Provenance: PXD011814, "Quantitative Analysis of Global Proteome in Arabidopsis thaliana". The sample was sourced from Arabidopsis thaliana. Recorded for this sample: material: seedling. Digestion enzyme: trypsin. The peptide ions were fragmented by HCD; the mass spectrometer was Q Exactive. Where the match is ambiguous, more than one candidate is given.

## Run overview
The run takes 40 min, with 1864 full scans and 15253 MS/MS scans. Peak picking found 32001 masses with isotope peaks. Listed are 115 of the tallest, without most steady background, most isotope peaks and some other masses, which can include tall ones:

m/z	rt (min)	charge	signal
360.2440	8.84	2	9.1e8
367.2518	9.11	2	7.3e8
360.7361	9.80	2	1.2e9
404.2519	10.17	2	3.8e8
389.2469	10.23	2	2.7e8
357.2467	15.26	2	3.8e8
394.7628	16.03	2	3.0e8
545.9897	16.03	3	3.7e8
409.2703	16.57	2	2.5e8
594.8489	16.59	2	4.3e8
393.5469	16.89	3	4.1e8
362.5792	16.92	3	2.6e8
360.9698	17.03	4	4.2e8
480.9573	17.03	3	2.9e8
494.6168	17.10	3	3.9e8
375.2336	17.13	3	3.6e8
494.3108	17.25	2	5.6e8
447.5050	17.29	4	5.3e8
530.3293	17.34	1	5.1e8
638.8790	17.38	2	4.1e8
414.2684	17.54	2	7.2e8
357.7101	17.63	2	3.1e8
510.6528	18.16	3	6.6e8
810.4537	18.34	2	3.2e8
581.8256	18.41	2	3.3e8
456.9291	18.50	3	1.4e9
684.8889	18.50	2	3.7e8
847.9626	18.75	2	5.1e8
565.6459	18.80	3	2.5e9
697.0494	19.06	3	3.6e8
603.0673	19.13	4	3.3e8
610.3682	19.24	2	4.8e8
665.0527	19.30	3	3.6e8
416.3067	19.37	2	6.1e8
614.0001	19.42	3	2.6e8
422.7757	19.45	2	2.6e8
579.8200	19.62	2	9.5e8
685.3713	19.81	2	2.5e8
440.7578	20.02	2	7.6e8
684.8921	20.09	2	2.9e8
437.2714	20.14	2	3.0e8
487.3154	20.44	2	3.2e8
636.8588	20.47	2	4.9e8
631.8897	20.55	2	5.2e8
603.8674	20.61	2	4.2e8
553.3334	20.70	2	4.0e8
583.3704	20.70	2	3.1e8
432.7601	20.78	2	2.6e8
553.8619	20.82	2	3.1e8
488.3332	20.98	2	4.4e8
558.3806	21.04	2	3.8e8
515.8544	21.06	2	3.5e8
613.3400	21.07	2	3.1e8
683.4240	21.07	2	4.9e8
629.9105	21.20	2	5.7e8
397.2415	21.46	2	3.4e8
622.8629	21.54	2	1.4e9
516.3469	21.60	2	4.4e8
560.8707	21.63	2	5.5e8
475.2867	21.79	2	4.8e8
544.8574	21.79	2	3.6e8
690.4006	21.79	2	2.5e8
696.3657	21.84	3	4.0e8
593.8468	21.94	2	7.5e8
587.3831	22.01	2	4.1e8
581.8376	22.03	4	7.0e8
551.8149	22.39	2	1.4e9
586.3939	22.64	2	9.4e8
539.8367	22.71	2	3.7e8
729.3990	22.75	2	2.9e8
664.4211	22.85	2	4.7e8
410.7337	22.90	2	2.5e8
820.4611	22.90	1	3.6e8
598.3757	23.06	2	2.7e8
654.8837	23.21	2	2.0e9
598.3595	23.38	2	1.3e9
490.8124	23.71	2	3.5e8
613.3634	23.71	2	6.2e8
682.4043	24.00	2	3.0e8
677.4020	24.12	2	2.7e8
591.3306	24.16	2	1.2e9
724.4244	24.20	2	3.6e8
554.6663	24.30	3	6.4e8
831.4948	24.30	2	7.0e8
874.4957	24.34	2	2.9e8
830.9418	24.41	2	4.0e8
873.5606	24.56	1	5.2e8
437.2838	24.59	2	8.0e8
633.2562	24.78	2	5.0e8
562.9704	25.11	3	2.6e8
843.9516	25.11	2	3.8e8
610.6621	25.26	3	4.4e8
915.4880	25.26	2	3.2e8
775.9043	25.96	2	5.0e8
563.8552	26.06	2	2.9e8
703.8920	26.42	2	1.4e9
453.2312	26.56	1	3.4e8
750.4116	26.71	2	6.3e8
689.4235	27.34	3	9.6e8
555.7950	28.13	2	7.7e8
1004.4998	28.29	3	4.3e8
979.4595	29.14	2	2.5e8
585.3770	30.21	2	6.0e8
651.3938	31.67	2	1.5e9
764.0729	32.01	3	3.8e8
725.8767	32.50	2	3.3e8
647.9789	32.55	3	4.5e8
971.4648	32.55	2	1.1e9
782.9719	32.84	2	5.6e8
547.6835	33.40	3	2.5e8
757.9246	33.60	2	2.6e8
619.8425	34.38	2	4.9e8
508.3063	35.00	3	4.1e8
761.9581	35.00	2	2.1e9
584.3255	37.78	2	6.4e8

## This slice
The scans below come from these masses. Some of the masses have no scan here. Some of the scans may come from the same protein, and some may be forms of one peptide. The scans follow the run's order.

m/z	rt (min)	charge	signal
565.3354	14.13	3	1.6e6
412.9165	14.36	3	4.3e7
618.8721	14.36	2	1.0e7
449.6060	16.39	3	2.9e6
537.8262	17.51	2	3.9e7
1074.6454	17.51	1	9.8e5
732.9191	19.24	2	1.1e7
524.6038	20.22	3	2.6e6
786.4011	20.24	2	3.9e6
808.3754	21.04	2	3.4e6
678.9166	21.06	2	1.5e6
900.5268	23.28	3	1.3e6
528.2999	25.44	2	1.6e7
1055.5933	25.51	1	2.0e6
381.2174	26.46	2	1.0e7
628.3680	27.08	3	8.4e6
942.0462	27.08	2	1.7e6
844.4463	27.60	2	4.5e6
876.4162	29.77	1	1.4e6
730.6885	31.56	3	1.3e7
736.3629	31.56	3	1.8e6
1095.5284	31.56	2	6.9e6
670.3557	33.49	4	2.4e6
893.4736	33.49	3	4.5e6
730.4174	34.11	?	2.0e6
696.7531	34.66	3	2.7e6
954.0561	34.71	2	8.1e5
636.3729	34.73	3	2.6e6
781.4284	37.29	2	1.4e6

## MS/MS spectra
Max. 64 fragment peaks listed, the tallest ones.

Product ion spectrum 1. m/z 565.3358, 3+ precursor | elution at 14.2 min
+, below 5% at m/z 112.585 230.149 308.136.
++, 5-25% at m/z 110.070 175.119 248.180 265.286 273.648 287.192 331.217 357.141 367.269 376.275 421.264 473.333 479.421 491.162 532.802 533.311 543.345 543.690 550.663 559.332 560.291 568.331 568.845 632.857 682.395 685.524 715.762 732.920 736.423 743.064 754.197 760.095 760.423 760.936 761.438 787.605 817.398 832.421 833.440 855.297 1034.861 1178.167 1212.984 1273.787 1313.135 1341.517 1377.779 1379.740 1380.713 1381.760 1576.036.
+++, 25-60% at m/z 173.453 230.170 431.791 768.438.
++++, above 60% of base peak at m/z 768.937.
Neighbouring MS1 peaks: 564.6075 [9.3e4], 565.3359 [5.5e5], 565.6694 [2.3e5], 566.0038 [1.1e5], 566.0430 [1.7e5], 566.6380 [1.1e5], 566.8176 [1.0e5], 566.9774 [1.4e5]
Proposed sequence: (tmt)-TVEASDEK(tmt)K(tmt) - high, 85%
From: Methyl-CpG-binding domain-containing protein 11 (MBD11, Q9LW00)
Fragment matches: tag ion = 230.170; b1 = 331.217; y2++ = 367.269; y1 = 376.275; y3++ = 431.791; b3 = 559.332; y6++ = 568.331; y7++ = 632.857; y8++ = 682.395; b6 = 832.421

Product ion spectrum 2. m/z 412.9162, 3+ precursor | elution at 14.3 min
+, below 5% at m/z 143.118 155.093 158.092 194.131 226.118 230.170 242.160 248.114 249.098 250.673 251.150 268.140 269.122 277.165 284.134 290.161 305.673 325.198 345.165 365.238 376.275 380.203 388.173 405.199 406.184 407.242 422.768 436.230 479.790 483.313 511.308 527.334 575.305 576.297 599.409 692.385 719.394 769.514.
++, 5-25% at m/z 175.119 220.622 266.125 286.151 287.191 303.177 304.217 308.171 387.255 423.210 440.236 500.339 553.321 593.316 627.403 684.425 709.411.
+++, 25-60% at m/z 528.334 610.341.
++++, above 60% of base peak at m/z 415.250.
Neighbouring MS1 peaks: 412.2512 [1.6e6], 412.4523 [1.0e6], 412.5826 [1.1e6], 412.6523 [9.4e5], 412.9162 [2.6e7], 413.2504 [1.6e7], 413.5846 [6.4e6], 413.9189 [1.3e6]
Proposed sequence: (tmt)-GQIVGIHQR - very high, 99%
From: Putative elongation factor TypA-like SVR3, chloroplastic (SVR3, F4K410)
Fragment matches: y1-NH3 = 158.092; y1 = 175.119; y3++ = 220.622; tag ion = 230.170; int IH = 251.150; int HQ = 266.125; y4++ = 277.165; y2-NH3 = 286.151; b1 = 287.191; y2 = 303.177; y5++ = 305.673; int GIH = 308.171; a2 = 387.255; parent-NH3+++ = 407.242; b2 = 415.250; y3-NH3 = 423.210; int GIHQ = 436.230; y3 = 440.236; a3 = 500.339; b3-NH3 = 511.308; b3 = 528.334; y4 = 553.321; y5-NH3 = 593.316; a4 = 599.409; y5 = 610.341; b4 = 627.403; b5 = 684.425; y6-NH3 = 692.385; y6 = 709.411

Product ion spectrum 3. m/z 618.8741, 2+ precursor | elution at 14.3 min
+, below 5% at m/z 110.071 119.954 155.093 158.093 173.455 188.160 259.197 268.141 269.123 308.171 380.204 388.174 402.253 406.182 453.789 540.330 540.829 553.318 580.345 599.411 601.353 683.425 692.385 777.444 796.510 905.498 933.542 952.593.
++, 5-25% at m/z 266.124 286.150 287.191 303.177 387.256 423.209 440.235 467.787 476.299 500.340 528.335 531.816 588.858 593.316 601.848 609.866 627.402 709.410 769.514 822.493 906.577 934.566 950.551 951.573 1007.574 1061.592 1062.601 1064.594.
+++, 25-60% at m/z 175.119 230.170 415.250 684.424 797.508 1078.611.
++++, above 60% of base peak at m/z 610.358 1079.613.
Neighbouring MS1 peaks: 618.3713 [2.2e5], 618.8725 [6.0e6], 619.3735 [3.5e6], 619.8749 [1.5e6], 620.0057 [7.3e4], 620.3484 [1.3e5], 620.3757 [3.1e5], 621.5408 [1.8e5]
The same neutral mass as scan 2, in a different charge state and at about the same time. The peaks in common include that scan's b3, b4, b5, y1, y2, y3, y4 and y6.
Proposed sequence: (tmt)-GQIVGIHQR - very high, 99%
From: Putative elongation factor TypA-like SVR3, chloroplastic (SVR3, F4K410)
Fragment matches: H immonium = 110.071; y1-NH3 = 158.093; y1 = 175.119; tag ion = 230.170; a1 = 259.197; int HQ = 266.124; y2-NH3 = 286.150; b1 = 287.191; y2 = 303.177; int GIH = 308.171; a2 = 387.256; b2 = 415.250; y3-NH3 = 423.209; y3 = 440.235; b7++ = 467.787; a3 = 500.340; b3 = 528.335; b8++ = 531.816; y4 = 553.318; y5-NH3 = 593.316; a4 = 599.411; parent-H2O++ = 609.866; parent-NH3++ = 610.358; b4 = 627.402; b5 = 684.424; y6-NH3 = 692.385; y6 = 709.410; a6 = 769.514; b6 = 797.508; y7 = 822.493; a7 = 906.577; b7 = 934.566; y8 = 950.551

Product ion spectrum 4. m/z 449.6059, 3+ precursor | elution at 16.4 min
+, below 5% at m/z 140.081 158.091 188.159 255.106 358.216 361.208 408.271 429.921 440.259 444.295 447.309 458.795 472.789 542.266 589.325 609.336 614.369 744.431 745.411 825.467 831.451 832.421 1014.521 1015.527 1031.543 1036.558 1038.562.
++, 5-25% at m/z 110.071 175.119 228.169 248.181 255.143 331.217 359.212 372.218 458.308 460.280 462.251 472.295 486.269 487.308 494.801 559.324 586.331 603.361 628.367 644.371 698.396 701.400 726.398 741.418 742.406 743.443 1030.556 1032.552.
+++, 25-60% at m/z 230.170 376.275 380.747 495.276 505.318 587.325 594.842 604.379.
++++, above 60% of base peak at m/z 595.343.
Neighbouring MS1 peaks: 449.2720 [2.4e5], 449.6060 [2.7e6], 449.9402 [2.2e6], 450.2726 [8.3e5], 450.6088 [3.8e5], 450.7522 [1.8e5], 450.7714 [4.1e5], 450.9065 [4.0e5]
Proposed sequence: (tmt)-ELDRVEK(tmt) - very high, 99%
From: Phosphoethanolamine N-methyltransferase 1 (NMT1, Q9FR44)
Fragment matches: tag ion = 230.170; a1 = 331.217; b1 = 359.212; b4++ = 372.218; y1 = 376.275; y4++ = 380.747; a2 = 444.295; b2 = 472.295; b6++ = 486.269; y2-H2O = 487.308; y6++ = 494.801; y2 = 505.318; a3 = 559.324; b3 = 587.325; y3 = 604.379; b4-NH3 = 726.398; b5-NH3 = 825.467

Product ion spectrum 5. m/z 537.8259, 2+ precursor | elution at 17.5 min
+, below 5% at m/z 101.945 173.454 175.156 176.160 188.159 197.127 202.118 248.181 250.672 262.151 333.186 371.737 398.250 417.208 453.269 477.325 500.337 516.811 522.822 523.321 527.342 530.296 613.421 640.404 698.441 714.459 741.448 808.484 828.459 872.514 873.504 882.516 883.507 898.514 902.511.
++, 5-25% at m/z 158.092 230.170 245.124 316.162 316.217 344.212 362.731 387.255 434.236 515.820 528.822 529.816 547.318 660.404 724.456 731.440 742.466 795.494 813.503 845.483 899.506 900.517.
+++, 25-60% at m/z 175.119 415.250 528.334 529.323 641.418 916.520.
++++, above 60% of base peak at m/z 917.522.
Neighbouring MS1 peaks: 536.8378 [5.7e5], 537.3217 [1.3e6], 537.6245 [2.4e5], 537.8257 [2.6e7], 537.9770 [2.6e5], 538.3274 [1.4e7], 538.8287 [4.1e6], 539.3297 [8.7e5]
Proposed sequence: (tmt)-NAILTASR - very high, 99%
From: Putative elongation factor TypA-like SVR3, chloroplastic (SVR3, F4K410)
Fragment matches: y1-NH3 = 158.092; y1 = 175.119; tag ion = 230.170; y2-NH3 = 245.124; y2 = 262.151; y3-NH3 = 316.162; a1 = 316.217; y3 = 333.186; b1 = 344.212; a2 = 387.255; b2 = 415.250; y4-NH3 = 417.208; y4 = 434.236; a3 = 500.337; b3 = 528.334; parent-H2O++ = 528.822; y5-NH3 = 530.296; y5 = 547.318; a4 = 613.421; b4 = 641.418; y6 = 660.404; b5-H2O = 724.456; y7 = 731.440; b5 = 742.466; b6-H2O = 795.494; b6 = 813.503; b7-H2O = 882.516; b7-NH3 = 883.507

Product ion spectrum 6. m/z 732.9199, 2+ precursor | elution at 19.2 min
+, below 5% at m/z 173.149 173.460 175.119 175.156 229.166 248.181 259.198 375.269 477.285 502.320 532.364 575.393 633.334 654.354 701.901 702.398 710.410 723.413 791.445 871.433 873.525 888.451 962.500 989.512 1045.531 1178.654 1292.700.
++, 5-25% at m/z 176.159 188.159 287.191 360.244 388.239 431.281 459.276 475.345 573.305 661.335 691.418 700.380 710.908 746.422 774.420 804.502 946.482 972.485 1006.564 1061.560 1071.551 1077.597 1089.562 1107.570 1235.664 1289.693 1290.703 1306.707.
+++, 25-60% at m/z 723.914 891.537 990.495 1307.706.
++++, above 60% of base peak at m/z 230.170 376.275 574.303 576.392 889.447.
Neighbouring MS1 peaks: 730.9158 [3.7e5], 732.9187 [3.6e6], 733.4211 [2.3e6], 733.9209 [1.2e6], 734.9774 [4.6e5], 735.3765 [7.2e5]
Proposed sequence: (tmt)-GTADSLDTVK(tmt) - very high, 99%
From: Thioredoxin-like protein AAED1, chloroplastic (At2g37240, Q9ZUU2)
Fragment matches: tag ion = 230.170; a1 = 259.198; b1 = 287.191; a2 = 360.244; y1 = 376.275; b2 = 388.239; a3 = 431.281; b3 = 459.276; y2 = 475.345; b4 = 574.303; y3 = 576.392; b5 = 661.335; y4 = 691.418; parent-H2O++ = 723.914; a6 = 746.422; b6 = 774.420; y5 = 804.502; b7-H2O = 871.433; y6-H2O = 873.525; b7 = 889.447; y6 = 891.537; a8 = 962.500; b8-H2O = 972.485; b8 = 990.495; y7 = 1006.564; a9 = 1061.560; b9-H2O = 1071.551; y8 = 1077.597; b9 = 1089.562; y9 = 1178.654

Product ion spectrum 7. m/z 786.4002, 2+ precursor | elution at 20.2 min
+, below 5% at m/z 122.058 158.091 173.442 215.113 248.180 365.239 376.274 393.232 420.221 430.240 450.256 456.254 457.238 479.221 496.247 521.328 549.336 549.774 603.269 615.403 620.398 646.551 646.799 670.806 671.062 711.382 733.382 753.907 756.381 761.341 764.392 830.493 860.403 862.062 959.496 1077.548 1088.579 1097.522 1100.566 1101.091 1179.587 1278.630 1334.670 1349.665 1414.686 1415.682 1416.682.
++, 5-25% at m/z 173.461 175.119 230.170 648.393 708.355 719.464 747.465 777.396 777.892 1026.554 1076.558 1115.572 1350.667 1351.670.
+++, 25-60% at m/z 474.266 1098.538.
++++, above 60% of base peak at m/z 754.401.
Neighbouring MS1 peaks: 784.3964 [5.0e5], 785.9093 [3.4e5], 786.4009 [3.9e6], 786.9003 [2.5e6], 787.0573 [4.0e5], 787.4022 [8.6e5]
Proposed sequence: (tmt)-YGVVVM(ox)EESTGR - high, 90%
From: Mannose-1-phosphate guanylyltransferase 1 (CYT1, O22287)
Fragment matches: y1-NH3 = 158.091; y1 = 175.119; y2-NH3 = 215.113; tag ion = 230.170; a1 = 365.239; b1 = 393.232; y4 = 420.221; b2 = 450.256; a3 = 521.328; a4 = 620.398; b4 = 648.393; a5 = 719.464; b5 = 747.465; parent-CH4SO++ = 754.401; y7-CH4SO = 761.341; parent-H2O++ = 777.396; parent-NH3++ = 777.892; b6-CH4SO = 830.493; b8-CH4SO = 1088.579; y11-CH4SO = 1115.572; y11 = 1179.587

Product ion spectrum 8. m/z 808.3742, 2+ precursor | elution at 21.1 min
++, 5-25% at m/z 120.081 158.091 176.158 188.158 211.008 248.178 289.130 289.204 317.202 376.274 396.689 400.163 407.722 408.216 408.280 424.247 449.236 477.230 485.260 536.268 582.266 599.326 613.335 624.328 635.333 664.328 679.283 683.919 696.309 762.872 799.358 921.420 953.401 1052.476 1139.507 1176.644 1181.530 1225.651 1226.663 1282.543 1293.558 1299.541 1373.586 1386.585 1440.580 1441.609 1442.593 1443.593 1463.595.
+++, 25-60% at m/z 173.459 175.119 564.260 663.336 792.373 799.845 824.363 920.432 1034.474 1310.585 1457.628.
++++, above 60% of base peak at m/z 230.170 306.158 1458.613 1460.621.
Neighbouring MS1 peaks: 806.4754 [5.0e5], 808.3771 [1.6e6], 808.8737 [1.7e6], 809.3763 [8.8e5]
Proposed sequence: (tmt)-SC(cam)SVEQNFEMR - very high, 99%
From: Abscisic acid receptor PYR1 (PYR1, O49686)
Fragment matches: F immonium = 120.081; y1-NH3 = 158.091; y1 = 175.119; tag ion = 230.170; y2-NH3 = 289.130; a1 = 289.204; y2 = 306.158; b1 = 317.202; a2 = 449.236; b2 = 477.230; a3 = 536.268; b3 = 564.260; y4 = 582.266; a4 = 635.333; b4 = 663.336; y5-NH3 = 679.283; y5 = 696.309; b5 = 792.373; parent-H2O++ = 799.358; parent-NH3++ = 799.845; y6 = 824.363; b6 = 920.432; y7 = 953.401; b7 = 1034.474; y8 = 1052.476; y9 = 1139.507; b8 = 1181.530; b9-NH3 = 1293.558; y10 = 1299.541; b9 = 1310.585; b10 = 1441.609

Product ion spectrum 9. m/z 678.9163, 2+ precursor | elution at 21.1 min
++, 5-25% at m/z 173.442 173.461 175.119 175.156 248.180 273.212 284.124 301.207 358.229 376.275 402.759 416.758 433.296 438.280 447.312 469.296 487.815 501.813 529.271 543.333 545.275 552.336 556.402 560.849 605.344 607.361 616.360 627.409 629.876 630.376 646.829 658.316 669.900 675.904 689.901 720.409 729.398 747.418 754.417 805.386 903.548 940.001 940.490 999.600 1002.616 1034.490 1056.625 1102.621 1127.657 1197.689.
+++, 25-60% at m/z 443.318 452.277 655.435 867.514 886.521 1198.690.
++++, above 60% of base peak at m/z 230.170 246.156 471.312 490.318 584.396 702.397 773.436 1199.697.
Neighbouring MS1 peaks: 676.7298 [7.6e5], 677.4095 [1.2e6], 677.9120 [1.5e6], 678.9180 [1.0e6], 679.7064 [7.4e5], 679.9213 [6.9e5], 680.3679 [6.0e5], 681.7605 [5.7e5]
Proposed sequence: (tmt)-AGLIAPDGGK(tmt) - very high, 99%
From: ATP sulfurylase 1, chloroplastic (APS1, Q9LIK9)
Fragment matches: tag ion = 230.170; a1 = 273.212; int APD = 284.124; b1 = 301.207; b2 = 358.229; y1 = 376.275; y2 = 433.296; a3 = 443.318; b3 = 471.312; y3 = 490.318; a4 = 556.402; b4 = 584.396; y4 = 605.344; b5 = 655.435; y5 = 702.397; y6 = 773.436; b7 = 867.514; y7 = 886.521; y8 = 999.600; y9 = 1056.625

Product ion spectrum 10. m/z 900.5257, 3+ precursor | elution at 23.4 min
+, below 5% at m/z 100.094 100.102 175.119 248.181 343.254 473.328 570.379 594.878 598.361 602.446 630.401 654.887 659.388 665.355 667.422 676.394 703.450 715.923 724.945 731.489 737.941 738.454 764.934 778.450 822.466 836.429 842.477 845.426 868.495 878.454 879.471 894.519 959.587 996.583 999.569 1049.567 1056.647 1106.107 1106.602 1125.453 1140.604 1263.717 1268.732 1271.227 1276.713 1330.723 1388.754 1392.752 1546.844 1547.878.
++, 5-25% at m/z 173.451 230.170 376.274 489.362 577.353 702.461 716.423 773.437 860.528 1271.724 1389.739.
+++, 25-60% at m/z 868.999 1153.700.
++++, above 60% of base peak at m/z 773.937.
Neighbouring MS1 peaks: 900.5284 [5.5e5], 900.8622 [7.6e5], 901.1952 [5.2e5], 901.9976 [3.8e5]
Proposed sequence: (tmt)-K(tmt)DK(tmt)EAGDDPPVEEILK(tmt) - very high, 99%
From: Thioredoxin-like protein AAED1, chloroplastic (At2g37240, Q9ZUU2)
Fragment matches: tag ion = 230.170; y1 = 376.274; y2 = 489.362; y8++ = 577.353; b4++ = 594.878; y3 = 602.446; b5++ = 630.401; int PPVEEI = 665.355; b2 = 702.461; b7++ = 716.423; y4 = 731.489; b8-H2O++ = 764.934; b8++ = 773.937; b9++ = 822.466; y5 = 860.528; parent-H2O+++ = 894.519; y6 = 959.587; y14++ = 999.569; b13++ = 1049.567; y7 = 1056.647; b14++ = 1106.107; b14++ isotope = 1106.602; y8 = 1153.700; y9 = 1268.732; b8 = 1546.844

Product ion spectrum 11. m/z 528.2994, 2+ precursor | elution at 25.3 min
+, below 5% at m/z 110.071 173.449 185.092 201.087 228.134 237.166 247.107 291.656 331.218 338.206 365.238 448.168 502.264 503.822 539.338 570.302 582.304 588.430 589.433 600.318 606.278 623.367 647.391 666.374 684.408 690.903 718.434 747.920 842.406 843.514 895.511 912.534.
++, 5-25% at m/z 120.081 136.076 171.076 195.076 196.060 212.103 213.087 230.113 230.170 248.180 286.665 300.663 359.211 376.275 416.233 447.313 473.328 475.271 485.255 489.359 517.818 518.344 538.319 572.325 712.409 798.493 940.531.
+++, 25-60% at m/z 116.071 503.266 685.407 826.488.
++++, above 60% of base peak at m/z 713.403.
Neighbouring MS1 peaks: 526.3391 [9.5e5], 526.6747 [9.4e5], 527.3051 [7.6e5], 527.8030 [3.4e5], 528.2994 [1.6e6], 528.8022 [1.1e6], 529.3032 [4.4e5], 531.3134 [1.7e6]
Proposed sequence: (tmt)-EGSPLLNP - very high, 99%
From: Probable plastid-lipid-associated protein 2, chloroplastic (PAP2, O49629)
Fragment matches: y1 = 116.071; int SP = 185.092; y2-H2O = 212.103; y2-NH3 = 213.087; int LN = 228.134; y2 = 230.113; tag ion = 230.170; a1 = 331.218; b1 = 359.211; b2 = 416.233; a3 = 475.271; b3-H2O = 485.255; b3 = 503.266; a4 = 572.325; b4-H2O = 582.304; b4 = 600.318; a5 = 685.407; b5 = 713.403; a6 = 798.493; b6 = 826.488; a7 = 912.534; b7 = 940.531

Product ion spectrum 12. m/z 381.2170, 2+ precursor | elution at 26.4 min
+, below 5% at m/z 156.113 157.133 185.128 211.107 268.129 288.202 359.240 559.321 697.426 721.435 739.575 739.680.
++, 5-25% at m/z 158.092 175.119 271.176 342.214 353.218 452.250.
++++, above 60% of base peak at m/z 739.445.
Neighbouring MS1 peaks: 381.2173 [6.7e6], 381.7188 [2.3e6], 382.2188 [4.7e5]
Proposed sequence: no confident match

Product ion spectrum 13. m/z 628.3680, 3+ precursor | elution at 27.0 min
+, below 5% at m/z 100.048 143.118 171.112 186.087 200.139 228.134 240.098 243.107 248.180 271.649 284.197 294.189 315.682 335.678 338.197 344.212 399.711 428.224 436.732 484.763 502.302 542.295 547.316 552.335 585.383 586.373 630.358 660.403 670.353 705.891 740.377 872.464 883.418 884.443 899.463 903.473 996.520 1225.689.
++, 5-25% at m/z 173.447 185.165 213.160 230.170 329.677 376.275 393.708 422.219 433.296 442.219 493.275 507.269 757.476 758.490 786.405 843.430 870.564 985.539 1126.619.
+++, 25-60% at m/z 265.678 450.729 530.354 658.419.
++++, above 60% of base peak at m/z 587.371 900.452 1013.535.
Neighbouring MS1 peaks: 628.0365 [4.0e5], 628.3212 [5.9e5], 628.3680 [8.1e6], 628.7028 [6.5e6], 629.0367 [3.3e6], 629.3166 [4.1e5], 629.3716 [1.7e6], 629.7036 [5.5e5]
Proposed sequence: (tmt)-GGWQQGGILVAGPGK(tmt) - very high, 99%
From: Thioredoxin-like protein AAED1, chloroplastic (At2g37240, Q9ZUU2)
Fragment matches: int GI-CO = 143.118; int GI = 171.112; int LV-CO = 185.165; int QG = 186.087; int LV = 213.160; int GGI = 228.134; tag ion = 230.170; int QGG = 243.107; y3++ = 265.678; int GIL = 284.197; y4++ = 294.189; b2 = 344.212; y1 = 376.275; y2 = 433.296; a3 = 502.302; y3 = 530.354; y4 = 587.371; y6 = 757.476; b5 = 786.405; b6 = 843.430; y7 = 870.564; b7-NH3 = 883.418; b7 = 900.452; a8 = 985.539; b8 = 1013.535; b9 = 1126.619; b10 = 1225.689

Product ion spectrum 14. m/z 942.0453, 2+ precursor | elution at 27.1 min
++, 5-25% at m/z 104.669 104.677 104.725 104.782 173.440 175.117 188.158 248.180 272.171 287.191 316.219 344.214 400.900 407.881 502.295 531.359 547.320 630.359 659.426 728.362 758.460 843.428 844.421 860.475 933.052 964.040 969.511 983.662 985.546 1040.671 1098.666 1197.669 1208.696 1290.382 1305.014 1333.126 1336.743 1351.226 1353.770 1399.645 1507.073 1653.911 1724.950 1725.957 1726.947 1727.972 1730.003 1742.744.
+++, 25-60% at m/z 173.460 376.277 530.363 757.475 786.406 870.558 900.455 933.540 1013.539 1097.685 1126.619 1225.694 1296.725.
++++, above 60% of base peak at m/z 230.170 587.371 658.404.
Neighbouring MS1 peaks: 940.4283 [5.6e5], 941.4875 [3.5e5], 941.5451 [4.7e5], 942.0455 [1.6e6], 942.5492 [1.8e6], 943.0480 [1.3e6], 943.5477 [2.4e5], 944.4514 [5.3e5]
The same neutral mass as scan 13, at another charge and at about the same time. Shared peaks include scan 13's b7, b8, b9, b10, y1, y4, y6 and y7.
Proposed sequence: (tmt)-GGWQQGGILVAGPGK(tmt) - very high, 99%
From: Thioredoxin-like protein AAED1, chloroplastic (At2g37240, Q9ZUU2)
Fragment matches: tag ion = 230.170; b1 = 287.191; a2 = 316.219; b2 = 344.214; y1 = 376.277; a3 = 502.295; y4 = 587.371; y5 = 658.404; y6 = 757.475; b5 = 786.406; b6 = 843.428; y7 = 870.558; b7 = 900.455; parent-H2O++ = 933.052; parent-NH3++ = 933.540; y8 = 983.662; a8 = 985.546; b8 = 1013.539; y9 = 1040.671; y10 = 1097.685; b9 = 1126.619; y11-NH3 = 1208.696; b10 = 1225.694; b11 = 1296.725; b12-NH3 = 1336.743; b12 = 1353.770

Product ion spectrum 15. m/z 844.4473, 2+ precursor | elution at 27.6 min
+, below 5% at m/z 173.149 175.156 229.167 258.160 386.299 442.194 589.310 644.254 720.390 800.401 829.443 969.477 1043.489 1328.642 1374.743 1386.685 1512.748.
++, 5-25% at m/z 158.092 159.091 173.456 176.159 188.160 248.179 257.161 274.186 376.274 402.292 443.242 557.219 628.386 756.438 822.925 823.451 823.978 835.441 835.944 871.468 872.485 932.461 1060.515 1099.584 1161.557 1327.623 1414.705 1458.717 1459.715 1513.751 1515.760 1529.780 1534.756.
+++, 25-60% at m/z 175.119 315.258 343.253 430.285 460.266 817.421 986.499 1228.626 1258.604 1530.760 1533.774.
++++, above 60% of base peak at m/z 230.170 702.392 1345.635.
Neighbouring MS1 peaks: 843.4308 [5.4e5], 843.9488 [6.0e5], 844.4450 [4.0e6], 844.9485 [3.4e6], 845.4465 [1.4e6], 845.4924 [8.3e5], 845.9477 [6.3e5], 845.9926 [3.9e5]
Proposed sequence: (tmt)-ISPTQDDIEWVR - very high, 99%
From: Methyltransferase type 12 domain-containing protein (At3g05100, A0A384KRQ5)
Fragment matches: y1-NH3 = 158.092; W immonium = 159.091; y1 = 175.119; tag ion = 230.170; y2-NH3 = 257.161; y2 = 274.186; a1 = 315.258; b1 = 343.253; a2 = 402.292; b2 = 430.285; int PTQD = 442.194; y3-NH3 = 443.242; y3 = 460.266; int PTQDD = 557.219; y4 = 589.310; b4 = 628.386; y5 = 702.392; b5 = 756.438; y6-NH3 = 800.401; y6 = 817.421; parent-H2O++ = 835.441; parent-H2O++ isotope = 835.944; b6 = 871.468; b7-NH3 = 969.477; b7 = 986.499; y8-NH3 = 1043.489; y8 = 1060.515; b8 = 1099.584; y9 = 1161.557; b9 = 1228.626; y10 = 1258.604; y11-H2O = 1327.623; y11 = 1345.635; b10 = 1414.705

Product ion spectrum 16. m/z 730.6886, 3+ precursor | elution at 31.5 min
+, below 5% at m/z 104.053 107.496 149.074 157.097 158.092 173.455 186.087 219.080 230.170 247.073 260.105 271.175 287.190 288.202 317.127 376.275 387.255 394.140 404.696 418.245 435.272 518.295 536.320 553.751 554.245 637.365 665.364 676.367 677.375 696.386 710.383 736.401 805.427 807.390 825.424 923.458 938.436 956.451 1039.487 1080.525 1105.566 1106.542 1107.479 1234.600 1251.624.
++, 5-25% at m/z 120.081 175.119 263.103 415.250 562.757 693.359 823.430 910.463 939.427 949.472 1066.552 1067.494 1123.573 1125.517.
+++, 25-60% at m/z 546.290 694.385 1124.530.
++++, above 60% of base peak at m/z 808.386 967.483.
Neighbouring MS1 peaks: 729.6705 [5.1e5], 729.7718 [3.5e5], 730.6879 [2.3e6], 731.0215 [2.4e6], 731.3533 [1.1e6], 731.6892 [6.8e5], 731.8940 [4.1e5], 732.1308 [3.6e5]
Proposed sequence: (tmt)-GQMFDMQGVGSEGTTFLR - very high, 99%
From: Putative elongation factor TypA-like SVR3, chloroplastic (SVR3, F4K410)
Fragment matches: M immonium = 104.053; F immonium = 120.081; int GV = 157.097; y1-NH3 = 158.092; y1 = 175.119; int QG = 186.087; int DM-CO = 219.080; tag ion = 230.170; int DM = 247.073; int QM = 260.105; int FD = 263.103; y2-NH3 = 271.175; b1 = 287.190; y2 = 288.202; int MQG = 317.127; a2 = 387.255; int MFD = 394.140; b2 = 415.250; y3-NH3 = 418.245; y3 = 435.272; a3 = 518.295; y4 = 536.320; b3 = 546.290; y5 = 637.365; a4 = 665.364; b4 = 693.359; y6 = 694.385; y7-H2O = 805.427; b5 = 808.386; y7 = 823.430; y8 = 910.463; b6 = 939.427; y9-H2O = 949.472; y9 = 967.483; a7 = 1039.487; y10 = 1066.552; b7 = 1067.494; y11-H2O = 1105.566; y11-NH3 = 1106.542; b8-NH3 = 1107.479; y11 = 1123.573; y12-NH3 = 1234.600; y12 = 1251.624

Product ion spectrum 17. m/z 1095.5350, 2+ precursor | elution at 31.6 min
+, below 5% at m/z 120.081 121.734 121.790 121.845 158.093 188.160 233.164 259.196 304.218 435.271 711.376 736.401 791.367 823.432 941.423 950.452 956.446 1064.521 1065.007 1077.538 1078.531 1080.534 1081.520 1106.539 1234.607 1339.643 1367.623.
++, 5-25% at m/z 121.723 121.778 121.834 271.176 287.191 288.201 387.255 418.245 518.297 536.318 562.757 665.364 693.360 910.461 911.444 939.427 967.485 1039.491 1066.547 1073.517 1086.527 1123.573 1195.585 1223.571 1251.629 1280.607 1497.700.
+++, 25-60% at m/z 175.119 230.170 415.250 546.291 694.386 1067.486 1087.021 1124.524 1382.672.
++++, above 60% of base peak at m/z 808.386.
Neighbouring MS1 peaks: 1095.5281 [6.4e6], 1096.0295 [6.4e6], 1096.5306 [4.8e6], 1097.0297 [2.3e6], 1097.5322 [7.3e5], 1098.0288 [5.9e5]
The same neutral mass as scan 16, in a different charge state and at about the same time. Shared peaks include scan 16's y4, y6, y7, y8, y9, y10, y11 and y12.
Proposed sequence: (tmt)-GQMFDMQGVGSEGTTFLR - high, 90%
From: Putative elongation factor TypA-like SVR3, chloroplastic (SVR3, F4K410)
Fragment matches: F immonium = 120.081; y1-NH3 = 158.093; y1 = 175.119; tag ion = 230.170; a1 = 259.196; y2-NH3 = 271.176; b1 = 287.191; y2 = 288.201; a2 = 387.255; b2 = 415.250; y3-NH3 = 418.245; y3 = 435.271; a3 = 518.297; y4 = 536.318; b3 = 546.291; a4 = 665.364; b4 = 693.360; y6 = 694.386; b5-NH3 = 791.367; b5 = 808.386; y7 = 823.432; y8 = 910.461; b6 = 939.427; y9-NH3 = 950.452; y9 = 967.485; a7 = 1039.491; y10 = 1066.547; b7 = 1067.486; parent-H2O++ = 1086.527; parent-NH3++ = 1087.021; y11-NH3 = 1106.539; y11 = 1123.573; a9 = 1195.585; b9 = 1223.571; y12-NH3 = 1234.607; y12 = 1251.629; b10 = 1280.607; b11 = 1367.623; y13 = 1382.672; y14 = 1497.700

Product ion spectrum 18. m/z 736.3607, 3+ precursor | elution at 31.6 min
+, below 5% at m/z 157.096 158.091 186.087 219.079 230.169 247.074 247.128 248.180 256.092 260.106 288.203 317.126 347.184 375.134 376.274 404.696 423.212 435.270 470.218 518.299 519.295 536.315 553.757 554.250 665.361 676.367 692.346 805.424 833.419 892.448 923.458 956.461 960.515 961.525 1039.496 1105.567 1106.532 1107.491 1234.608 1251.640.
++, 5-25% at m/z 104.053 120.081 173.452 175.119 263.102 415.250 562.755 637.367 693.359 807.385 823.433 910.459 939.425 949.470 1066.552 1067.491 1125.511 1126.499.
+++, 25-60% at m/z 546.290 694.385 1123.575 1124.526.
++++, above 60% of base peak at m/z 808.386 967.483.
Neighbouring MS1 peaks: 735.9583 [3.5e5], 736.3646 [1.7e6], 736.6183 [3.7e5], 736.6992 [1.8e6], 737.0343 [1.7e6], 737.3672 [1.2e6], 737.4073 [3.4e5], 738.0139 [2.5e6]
Proposed sequence: (tmt)-GQMFDM(ox)QGVGSEGTTFLR isolated at M+1 - high, 90%
From: Putative elongation factor TypA-like SVR3, chloroplastic (SVR3, F4K410)
Fragment matches: M immonium = 104.053; F immonium = 120.081; int GV = 157.096; y1-NH3 = 158.091; y1 = 175.119; int QG = 186.087; tag ion = 230.169; int QM = 260.106; int FD = 263.102; y2 = 288.203; b2 = 415.250; y3 = 435.270; a3 = 518.299; y4-NH3 = 519.295; y4 = 536.315; b3 = 546.290; y5 = 637.367; a4 = 665.361; b4 = 693.359; y6 = 694.385; y7-H2O = 805.424; b5 = 808.386; y7 = 823.433; y8-H2O = 892.448; y8 = 910.459; y9-H2O = 949.470; y9 = 967.483; y10 = 1066.552; y11-H2O = 1105.567; y11 = 1123.575; y12-NH3 = 1234.608; y12 = 1251.640

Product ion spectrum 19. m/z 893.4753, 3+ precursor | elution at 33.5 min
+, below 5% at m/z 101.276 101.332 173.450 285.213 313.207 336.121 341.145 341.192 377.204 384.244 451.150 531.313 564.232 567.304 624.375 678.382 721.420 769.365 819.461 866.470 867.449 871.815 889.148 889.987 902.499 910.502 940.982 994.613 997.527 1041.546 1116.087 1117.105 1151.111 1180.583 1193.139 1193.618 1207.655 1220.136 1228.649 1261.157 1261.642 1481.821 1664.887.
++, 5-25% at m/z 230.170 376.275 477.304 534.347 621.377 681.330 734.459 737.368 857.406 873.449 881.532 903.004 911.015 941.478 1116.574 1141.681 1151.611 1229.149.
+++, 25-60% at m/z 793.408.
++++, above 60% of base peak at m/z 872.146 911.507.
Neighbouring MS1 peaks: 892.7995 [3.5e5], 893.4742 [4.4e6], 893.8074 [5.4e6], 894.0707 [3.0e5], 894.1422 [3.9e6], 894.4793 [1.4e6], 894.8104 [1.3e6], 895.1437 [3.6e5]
Proposed sequence: (tmt)-M(ox)AFFDPSRPQDFLFISGTK(tmt) - very high, 99%
From: ATP sulfurylase 1, chloroplastic (APS1, Q9LIK9)
Fragment matches: tag ion = 230.170; int PQD = 341.145; int PSR = 341.192; y1 = 376.275; b1 = 377.204; b2-CH4SO = 384.244; b3-CH4SO = 531.313; y3 = 534.347; y4 = 621.377; b4-CH4SO = 678.382; int PSRPQD = 681.330; y5 = 734.459; b11++ = 769.365; b5-CH4SO = 793.408; y12++ = 819.461; b5 = 857.406; parent-CH4SO+++ = 872.146; y6 = 881.532; y14-H2O++ = 902.499; y14-NH3++ = 903.004; y14++ = 911.507; y7 = 994.613; y17++ = 1116.087; y8 = 1141.681; y18++ = 1151.611; y11 = 1481.821

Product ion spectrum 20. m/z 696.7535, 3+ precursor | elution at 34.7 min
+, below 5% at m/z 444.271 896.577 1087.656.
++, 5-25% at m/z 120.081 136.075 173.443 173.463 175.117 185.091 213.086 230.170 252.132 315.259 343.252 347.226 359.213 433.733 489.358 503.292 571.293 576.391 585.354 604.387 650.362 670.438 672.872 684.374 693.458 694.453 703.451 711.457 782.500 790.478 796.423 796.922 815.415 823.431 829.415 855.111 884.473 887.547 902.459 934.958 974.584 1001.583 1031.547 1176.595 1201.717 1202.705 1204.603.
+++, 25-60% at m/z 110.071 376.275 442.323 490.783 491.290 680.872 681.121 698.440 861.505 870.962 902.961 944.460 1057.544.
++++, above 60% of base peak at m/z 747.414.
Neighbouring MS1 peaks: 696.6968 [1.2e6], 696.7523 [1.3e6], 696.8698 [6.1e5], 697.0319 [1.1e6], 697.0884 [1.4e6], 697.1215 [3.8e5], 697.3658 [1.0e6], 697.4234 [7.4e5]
Proposed sequence: (tmt)-INAGIYLLNPSVLDK(tmt) - very high, 99%
From: Mannose-1-phosphate guanylyltransferase 1 (CYT1, O22287)
Fragment matches: Y immonium = 136.075; tag ion = 230.170; a1 = 315.259; b1 = 343.252; y1 = 376.275; y6++ = 444.271; b4 = 585.354; y3 = 604.387; b5 = 698.440; y4 = 703.451; y5 = 790.478; b6 = 861.505; y6 = 887.547; b7 = 974.584; y7 = 1001.583; b8 = 1087.656; b9 = 1201.717

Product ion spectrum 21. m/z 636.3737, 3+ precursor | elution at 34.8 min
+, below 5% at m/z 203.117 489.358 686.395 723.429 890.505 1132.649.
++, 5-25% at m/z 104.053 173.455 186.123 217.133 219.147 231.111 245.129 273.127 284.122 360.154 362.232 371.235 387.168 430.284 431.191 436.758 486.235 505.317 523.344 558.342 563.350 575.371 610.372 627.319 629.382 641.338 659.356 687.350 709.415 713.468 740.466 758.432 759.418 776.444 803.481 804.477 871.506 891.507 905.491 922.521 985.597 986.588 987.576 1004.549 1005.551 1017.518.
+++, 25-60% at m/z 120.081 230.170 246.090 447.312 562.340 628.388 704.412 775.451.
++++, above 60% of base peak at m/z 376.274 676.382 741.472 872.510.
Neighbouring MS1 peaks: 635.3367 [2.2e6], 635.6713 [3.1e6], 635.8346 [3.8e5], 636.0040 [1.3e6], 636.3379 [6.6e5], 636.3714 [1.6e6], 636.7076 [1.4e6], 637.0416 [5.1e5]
Proposed sequence: (tmt)-SIPTIMIFVNGEK(tmt) - very high, 99%
From: Thioredoxin M1, chloroplastic (At1g03680, O48737)
Fragment matches: M immonium = 104.053; F immonium = 120.081; tag ion = 230.170; y1 = 376.274; b2 = 430.284; y2 = 505.317; y3 = 562.340; b4-H2O = 610.372; b4 = 628.388; y4-NH3 = 659.356; y4 = 676.382; b5 = 741.472; y5-NH3 = 758.432; y5 = 775.451; b6 = 872.510; y6-NH3 = 905.491; y6 = 922.521; b7 = 985.597; b8 = 1132.649

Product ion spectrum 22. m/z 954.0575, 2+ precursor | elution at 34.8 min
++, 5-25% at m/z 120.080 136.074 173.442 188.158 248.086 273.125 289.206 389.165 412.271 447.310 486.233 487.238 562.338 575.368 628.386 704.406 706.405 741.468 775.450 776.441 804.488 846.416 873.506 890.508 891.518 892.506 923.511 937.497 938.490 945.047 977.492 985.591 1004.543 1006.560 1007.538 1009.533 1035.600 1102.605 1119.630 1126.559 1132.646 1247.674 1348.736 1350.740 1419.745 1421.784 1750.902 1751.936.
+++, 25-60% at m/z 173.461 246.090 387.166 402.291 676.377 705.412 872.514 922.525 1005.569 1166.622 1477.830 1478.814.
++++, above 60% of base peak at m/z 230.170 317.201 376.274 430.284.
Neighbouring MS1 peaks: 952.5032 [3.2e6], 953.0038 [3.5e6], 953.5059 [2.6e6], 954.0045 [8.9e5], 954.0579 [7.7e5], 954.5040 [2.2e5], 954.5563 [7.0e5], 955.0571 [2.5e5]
Same neutral mass as scan 21, in a different charge state and at about the same time. Shared peaks include scan 21's b5, b6, b7, y1, y3, y4, y5 and y6.
Proposed sequence: (tmt)-SIPTIMIFVNGEK(tmt) - very high, 99%
From: Thioredoxin M1, chloroplastic (At1g03680, O48737)
Fragment matches: F immonium = 120.080; tag ion = 230.170; a1 = 289.206; b1 = 317.201; y1 = 376.274; a2 = 402.291; b2-H2O = 412.271; b2 = 430.284; y3 = 562.338; b4 = 628.386; y4 = 676.377; b5 = 741.468; y5 = 775.450; b6 = 872.514; y6 = 922.525; parent-H2O++ = 945.047; b7 = 985.591; y7 = 1035.600; y11 = 1477.830

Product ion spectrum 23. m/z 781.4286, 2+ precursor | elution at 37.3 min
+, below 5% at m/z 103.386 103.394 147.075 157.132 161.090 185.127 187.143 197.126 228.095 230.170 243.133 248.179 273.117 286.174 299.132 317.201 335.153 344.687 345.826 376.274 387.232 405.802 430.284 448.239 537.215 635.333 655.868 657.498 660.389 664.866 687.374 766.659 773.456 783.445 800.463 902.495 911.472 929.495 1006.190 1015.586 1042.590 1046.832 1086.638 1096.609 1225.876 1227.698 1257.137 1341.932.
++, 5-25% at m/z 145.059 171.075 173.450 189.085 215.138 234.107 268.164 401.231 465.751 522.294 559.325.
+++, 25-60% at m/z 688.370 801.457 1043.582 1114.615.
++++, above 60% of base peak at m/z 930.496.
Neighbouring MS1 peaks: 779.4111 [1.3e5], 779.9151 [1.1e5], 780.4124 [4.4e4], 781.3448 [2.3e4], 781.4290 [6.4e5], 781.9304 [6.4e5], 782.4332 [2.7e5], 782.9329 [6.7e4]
Proposed sequence: (tmt)-SLEEIELALTSGA - very high, 99%
From: Plastidic glucose transporter 4 (At5g16150, Q56ZZ7)
Fragment matches: int SG = 145.059; y2 = 147.075; int LA-CO = 157.132; int TS-CO = 161.090; int TS-H2O = 171.075; int LA = 185.127; int LT-CO = 187.143; int TS = 189.085; int LT-H2O = 197.126; int LT = 215.138; tag ion = 230.170; y3 = 234.107; int LE = 243.133; int ALT-H2O = 268.164; int ALT = 286.174; b1 = 317.201; y4 = 335.153; b2 = 430.284; y5 = 448.239; b3 = 559.325; b4 = 688.370; a5 = 773.456; b5-H2O = 783.445; b5 = 801.457; a6 = 902.495; b6 = 930.496; a7 = 1015.586; b7 = 1043.582; b8-H2O = 1096.609; b8 = 1114.615; b9 = 1227.698

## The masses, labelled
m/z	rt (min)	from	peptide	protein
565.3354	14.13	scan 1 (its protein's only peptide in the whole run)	(tmt)-TVEASDEK(tmt)K(tmt)	MBD11 (rests on one peptide)
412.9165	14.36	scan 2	(tmt)-GQIVGIHQR	SVR3
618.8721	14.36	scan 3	(tmt)-GQIVGIHQR	SVR3
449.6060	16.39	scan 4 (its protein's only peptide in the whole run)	(tmt)-ELDRVEK(tmt)	NMT1 (rests on one peptide)
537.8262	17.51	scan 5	(tmt)-NAILTASR	SVR3
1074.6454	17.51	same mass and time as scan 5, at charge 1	(tmt)-NAILTASR	SVR3
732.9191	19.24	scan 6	(tmt)-GTADSLDTVK(tmt)	At2g37240
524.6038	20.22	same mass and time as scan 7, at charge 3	(tmt)-YGVVVM(ox)EESTGR	CYT1
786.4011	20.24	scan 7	(tmt)-YGVVVM(ox)EESTGR	CYT1
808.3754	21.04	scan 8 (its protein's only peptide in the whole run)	(tmt)-SC(cam)SVEQNFEMR	PYR1 (rests on one peptide)
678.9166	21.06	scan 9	(tmt)-AGLIAPDGGK(tmt)	APS1
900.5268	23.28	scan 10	(tmt)-K(tmt)DK(tmt)EAGDDPPVEEILK(tmt)	At2g37240
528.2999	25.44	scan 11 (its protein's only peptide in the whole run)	(tmt)-EGSPLLNP	PAP2 (rests on one peptide)
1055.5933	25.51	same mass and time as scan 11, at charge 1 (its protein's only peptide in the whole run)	(tmt)-EGSPLLNP	PAP2 (rests on one peptide)
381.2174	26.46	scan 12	unlabelled	-
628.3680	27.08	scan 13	(tmt)-GGWQQGGILVAGPGK(tmt)	At2g37240
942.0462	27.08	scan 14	(tmt)-GGWQQGGILVAGPGK(tmt)	At2g37240
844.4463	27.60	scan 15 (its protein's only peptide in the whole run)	(tmt)-ISPTQDDIEWVR	Methyltransferase type 12 domain-containing protein (A0A384KRQ5) (rests on one peptide)
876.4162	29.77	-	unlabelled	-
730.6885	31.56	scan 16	(tmt)-GQMFDMQGVGSEGTTFLR	SVR3
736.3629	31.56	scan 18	(tmt)-GQMFDM(ox)QGVGSEGTTFLR isolated at M+1	SVR3
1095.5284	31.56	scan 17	(tmt)-GQMFDMQGVGSEGTTFLR	SVR3
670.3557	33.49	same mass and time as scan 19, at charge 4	(tmt)-M(ox)AFFDPSRPQDFLFISGTK(tmt)	APS1
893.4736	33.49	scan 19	(tmt)-M(ox)AFFDPSRPQDFLFISGTK(tmt)	APS1
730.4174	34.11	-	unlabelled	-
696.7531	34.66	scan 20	(tmt)-INAGIYLLNPSVLDK(tmt)	CYT1
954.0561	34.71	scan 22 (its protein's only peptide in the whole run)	(tmt)-SIPTIMIFVNGEK(tmt)	At1g03680 (rests on one peptide)
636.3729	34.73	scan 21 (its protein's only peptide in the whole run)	(tmt)-SIPTIMIFVNGEK(tmt)	At1g03680 (rests on one peptide)
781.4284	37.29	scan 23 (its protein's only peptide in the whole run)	(tmt)-SLEEIELALTSGA	At5g16150 (rests on one peptide)

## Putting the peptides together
- Scans 2, 3, 5, 16, 17 and 18: 3 peptides of Putative elongation factor TypA-like SVR3, chloroplastic (SVR3, F4K410). These scans cover residues 501-518, 531-538 and 598-606 of its 675 residues.
- Scans 6, 10, 13 and 14: 3 peptides of Thioredoxin-like protein AAED1, chloroplastic (At2g37240, Q9ZUU2). These scans cover residues 66-75, 207-221 and 229-244 of its 248 residues.
- Scans 7 and 20: 2 peptides of Mannose-1-phosphate guanylyltransferase 1 (CYT1, O22287). These scans cover residues 145-156 and 172-186 of its 361 residues.
- Scans 9 and 19: 2 peptides of ATP sulfurylase 1, chloroplastic (APS1, Q9LIK9). These scans cover residues 48-57 and 400-418 of its 463 residues.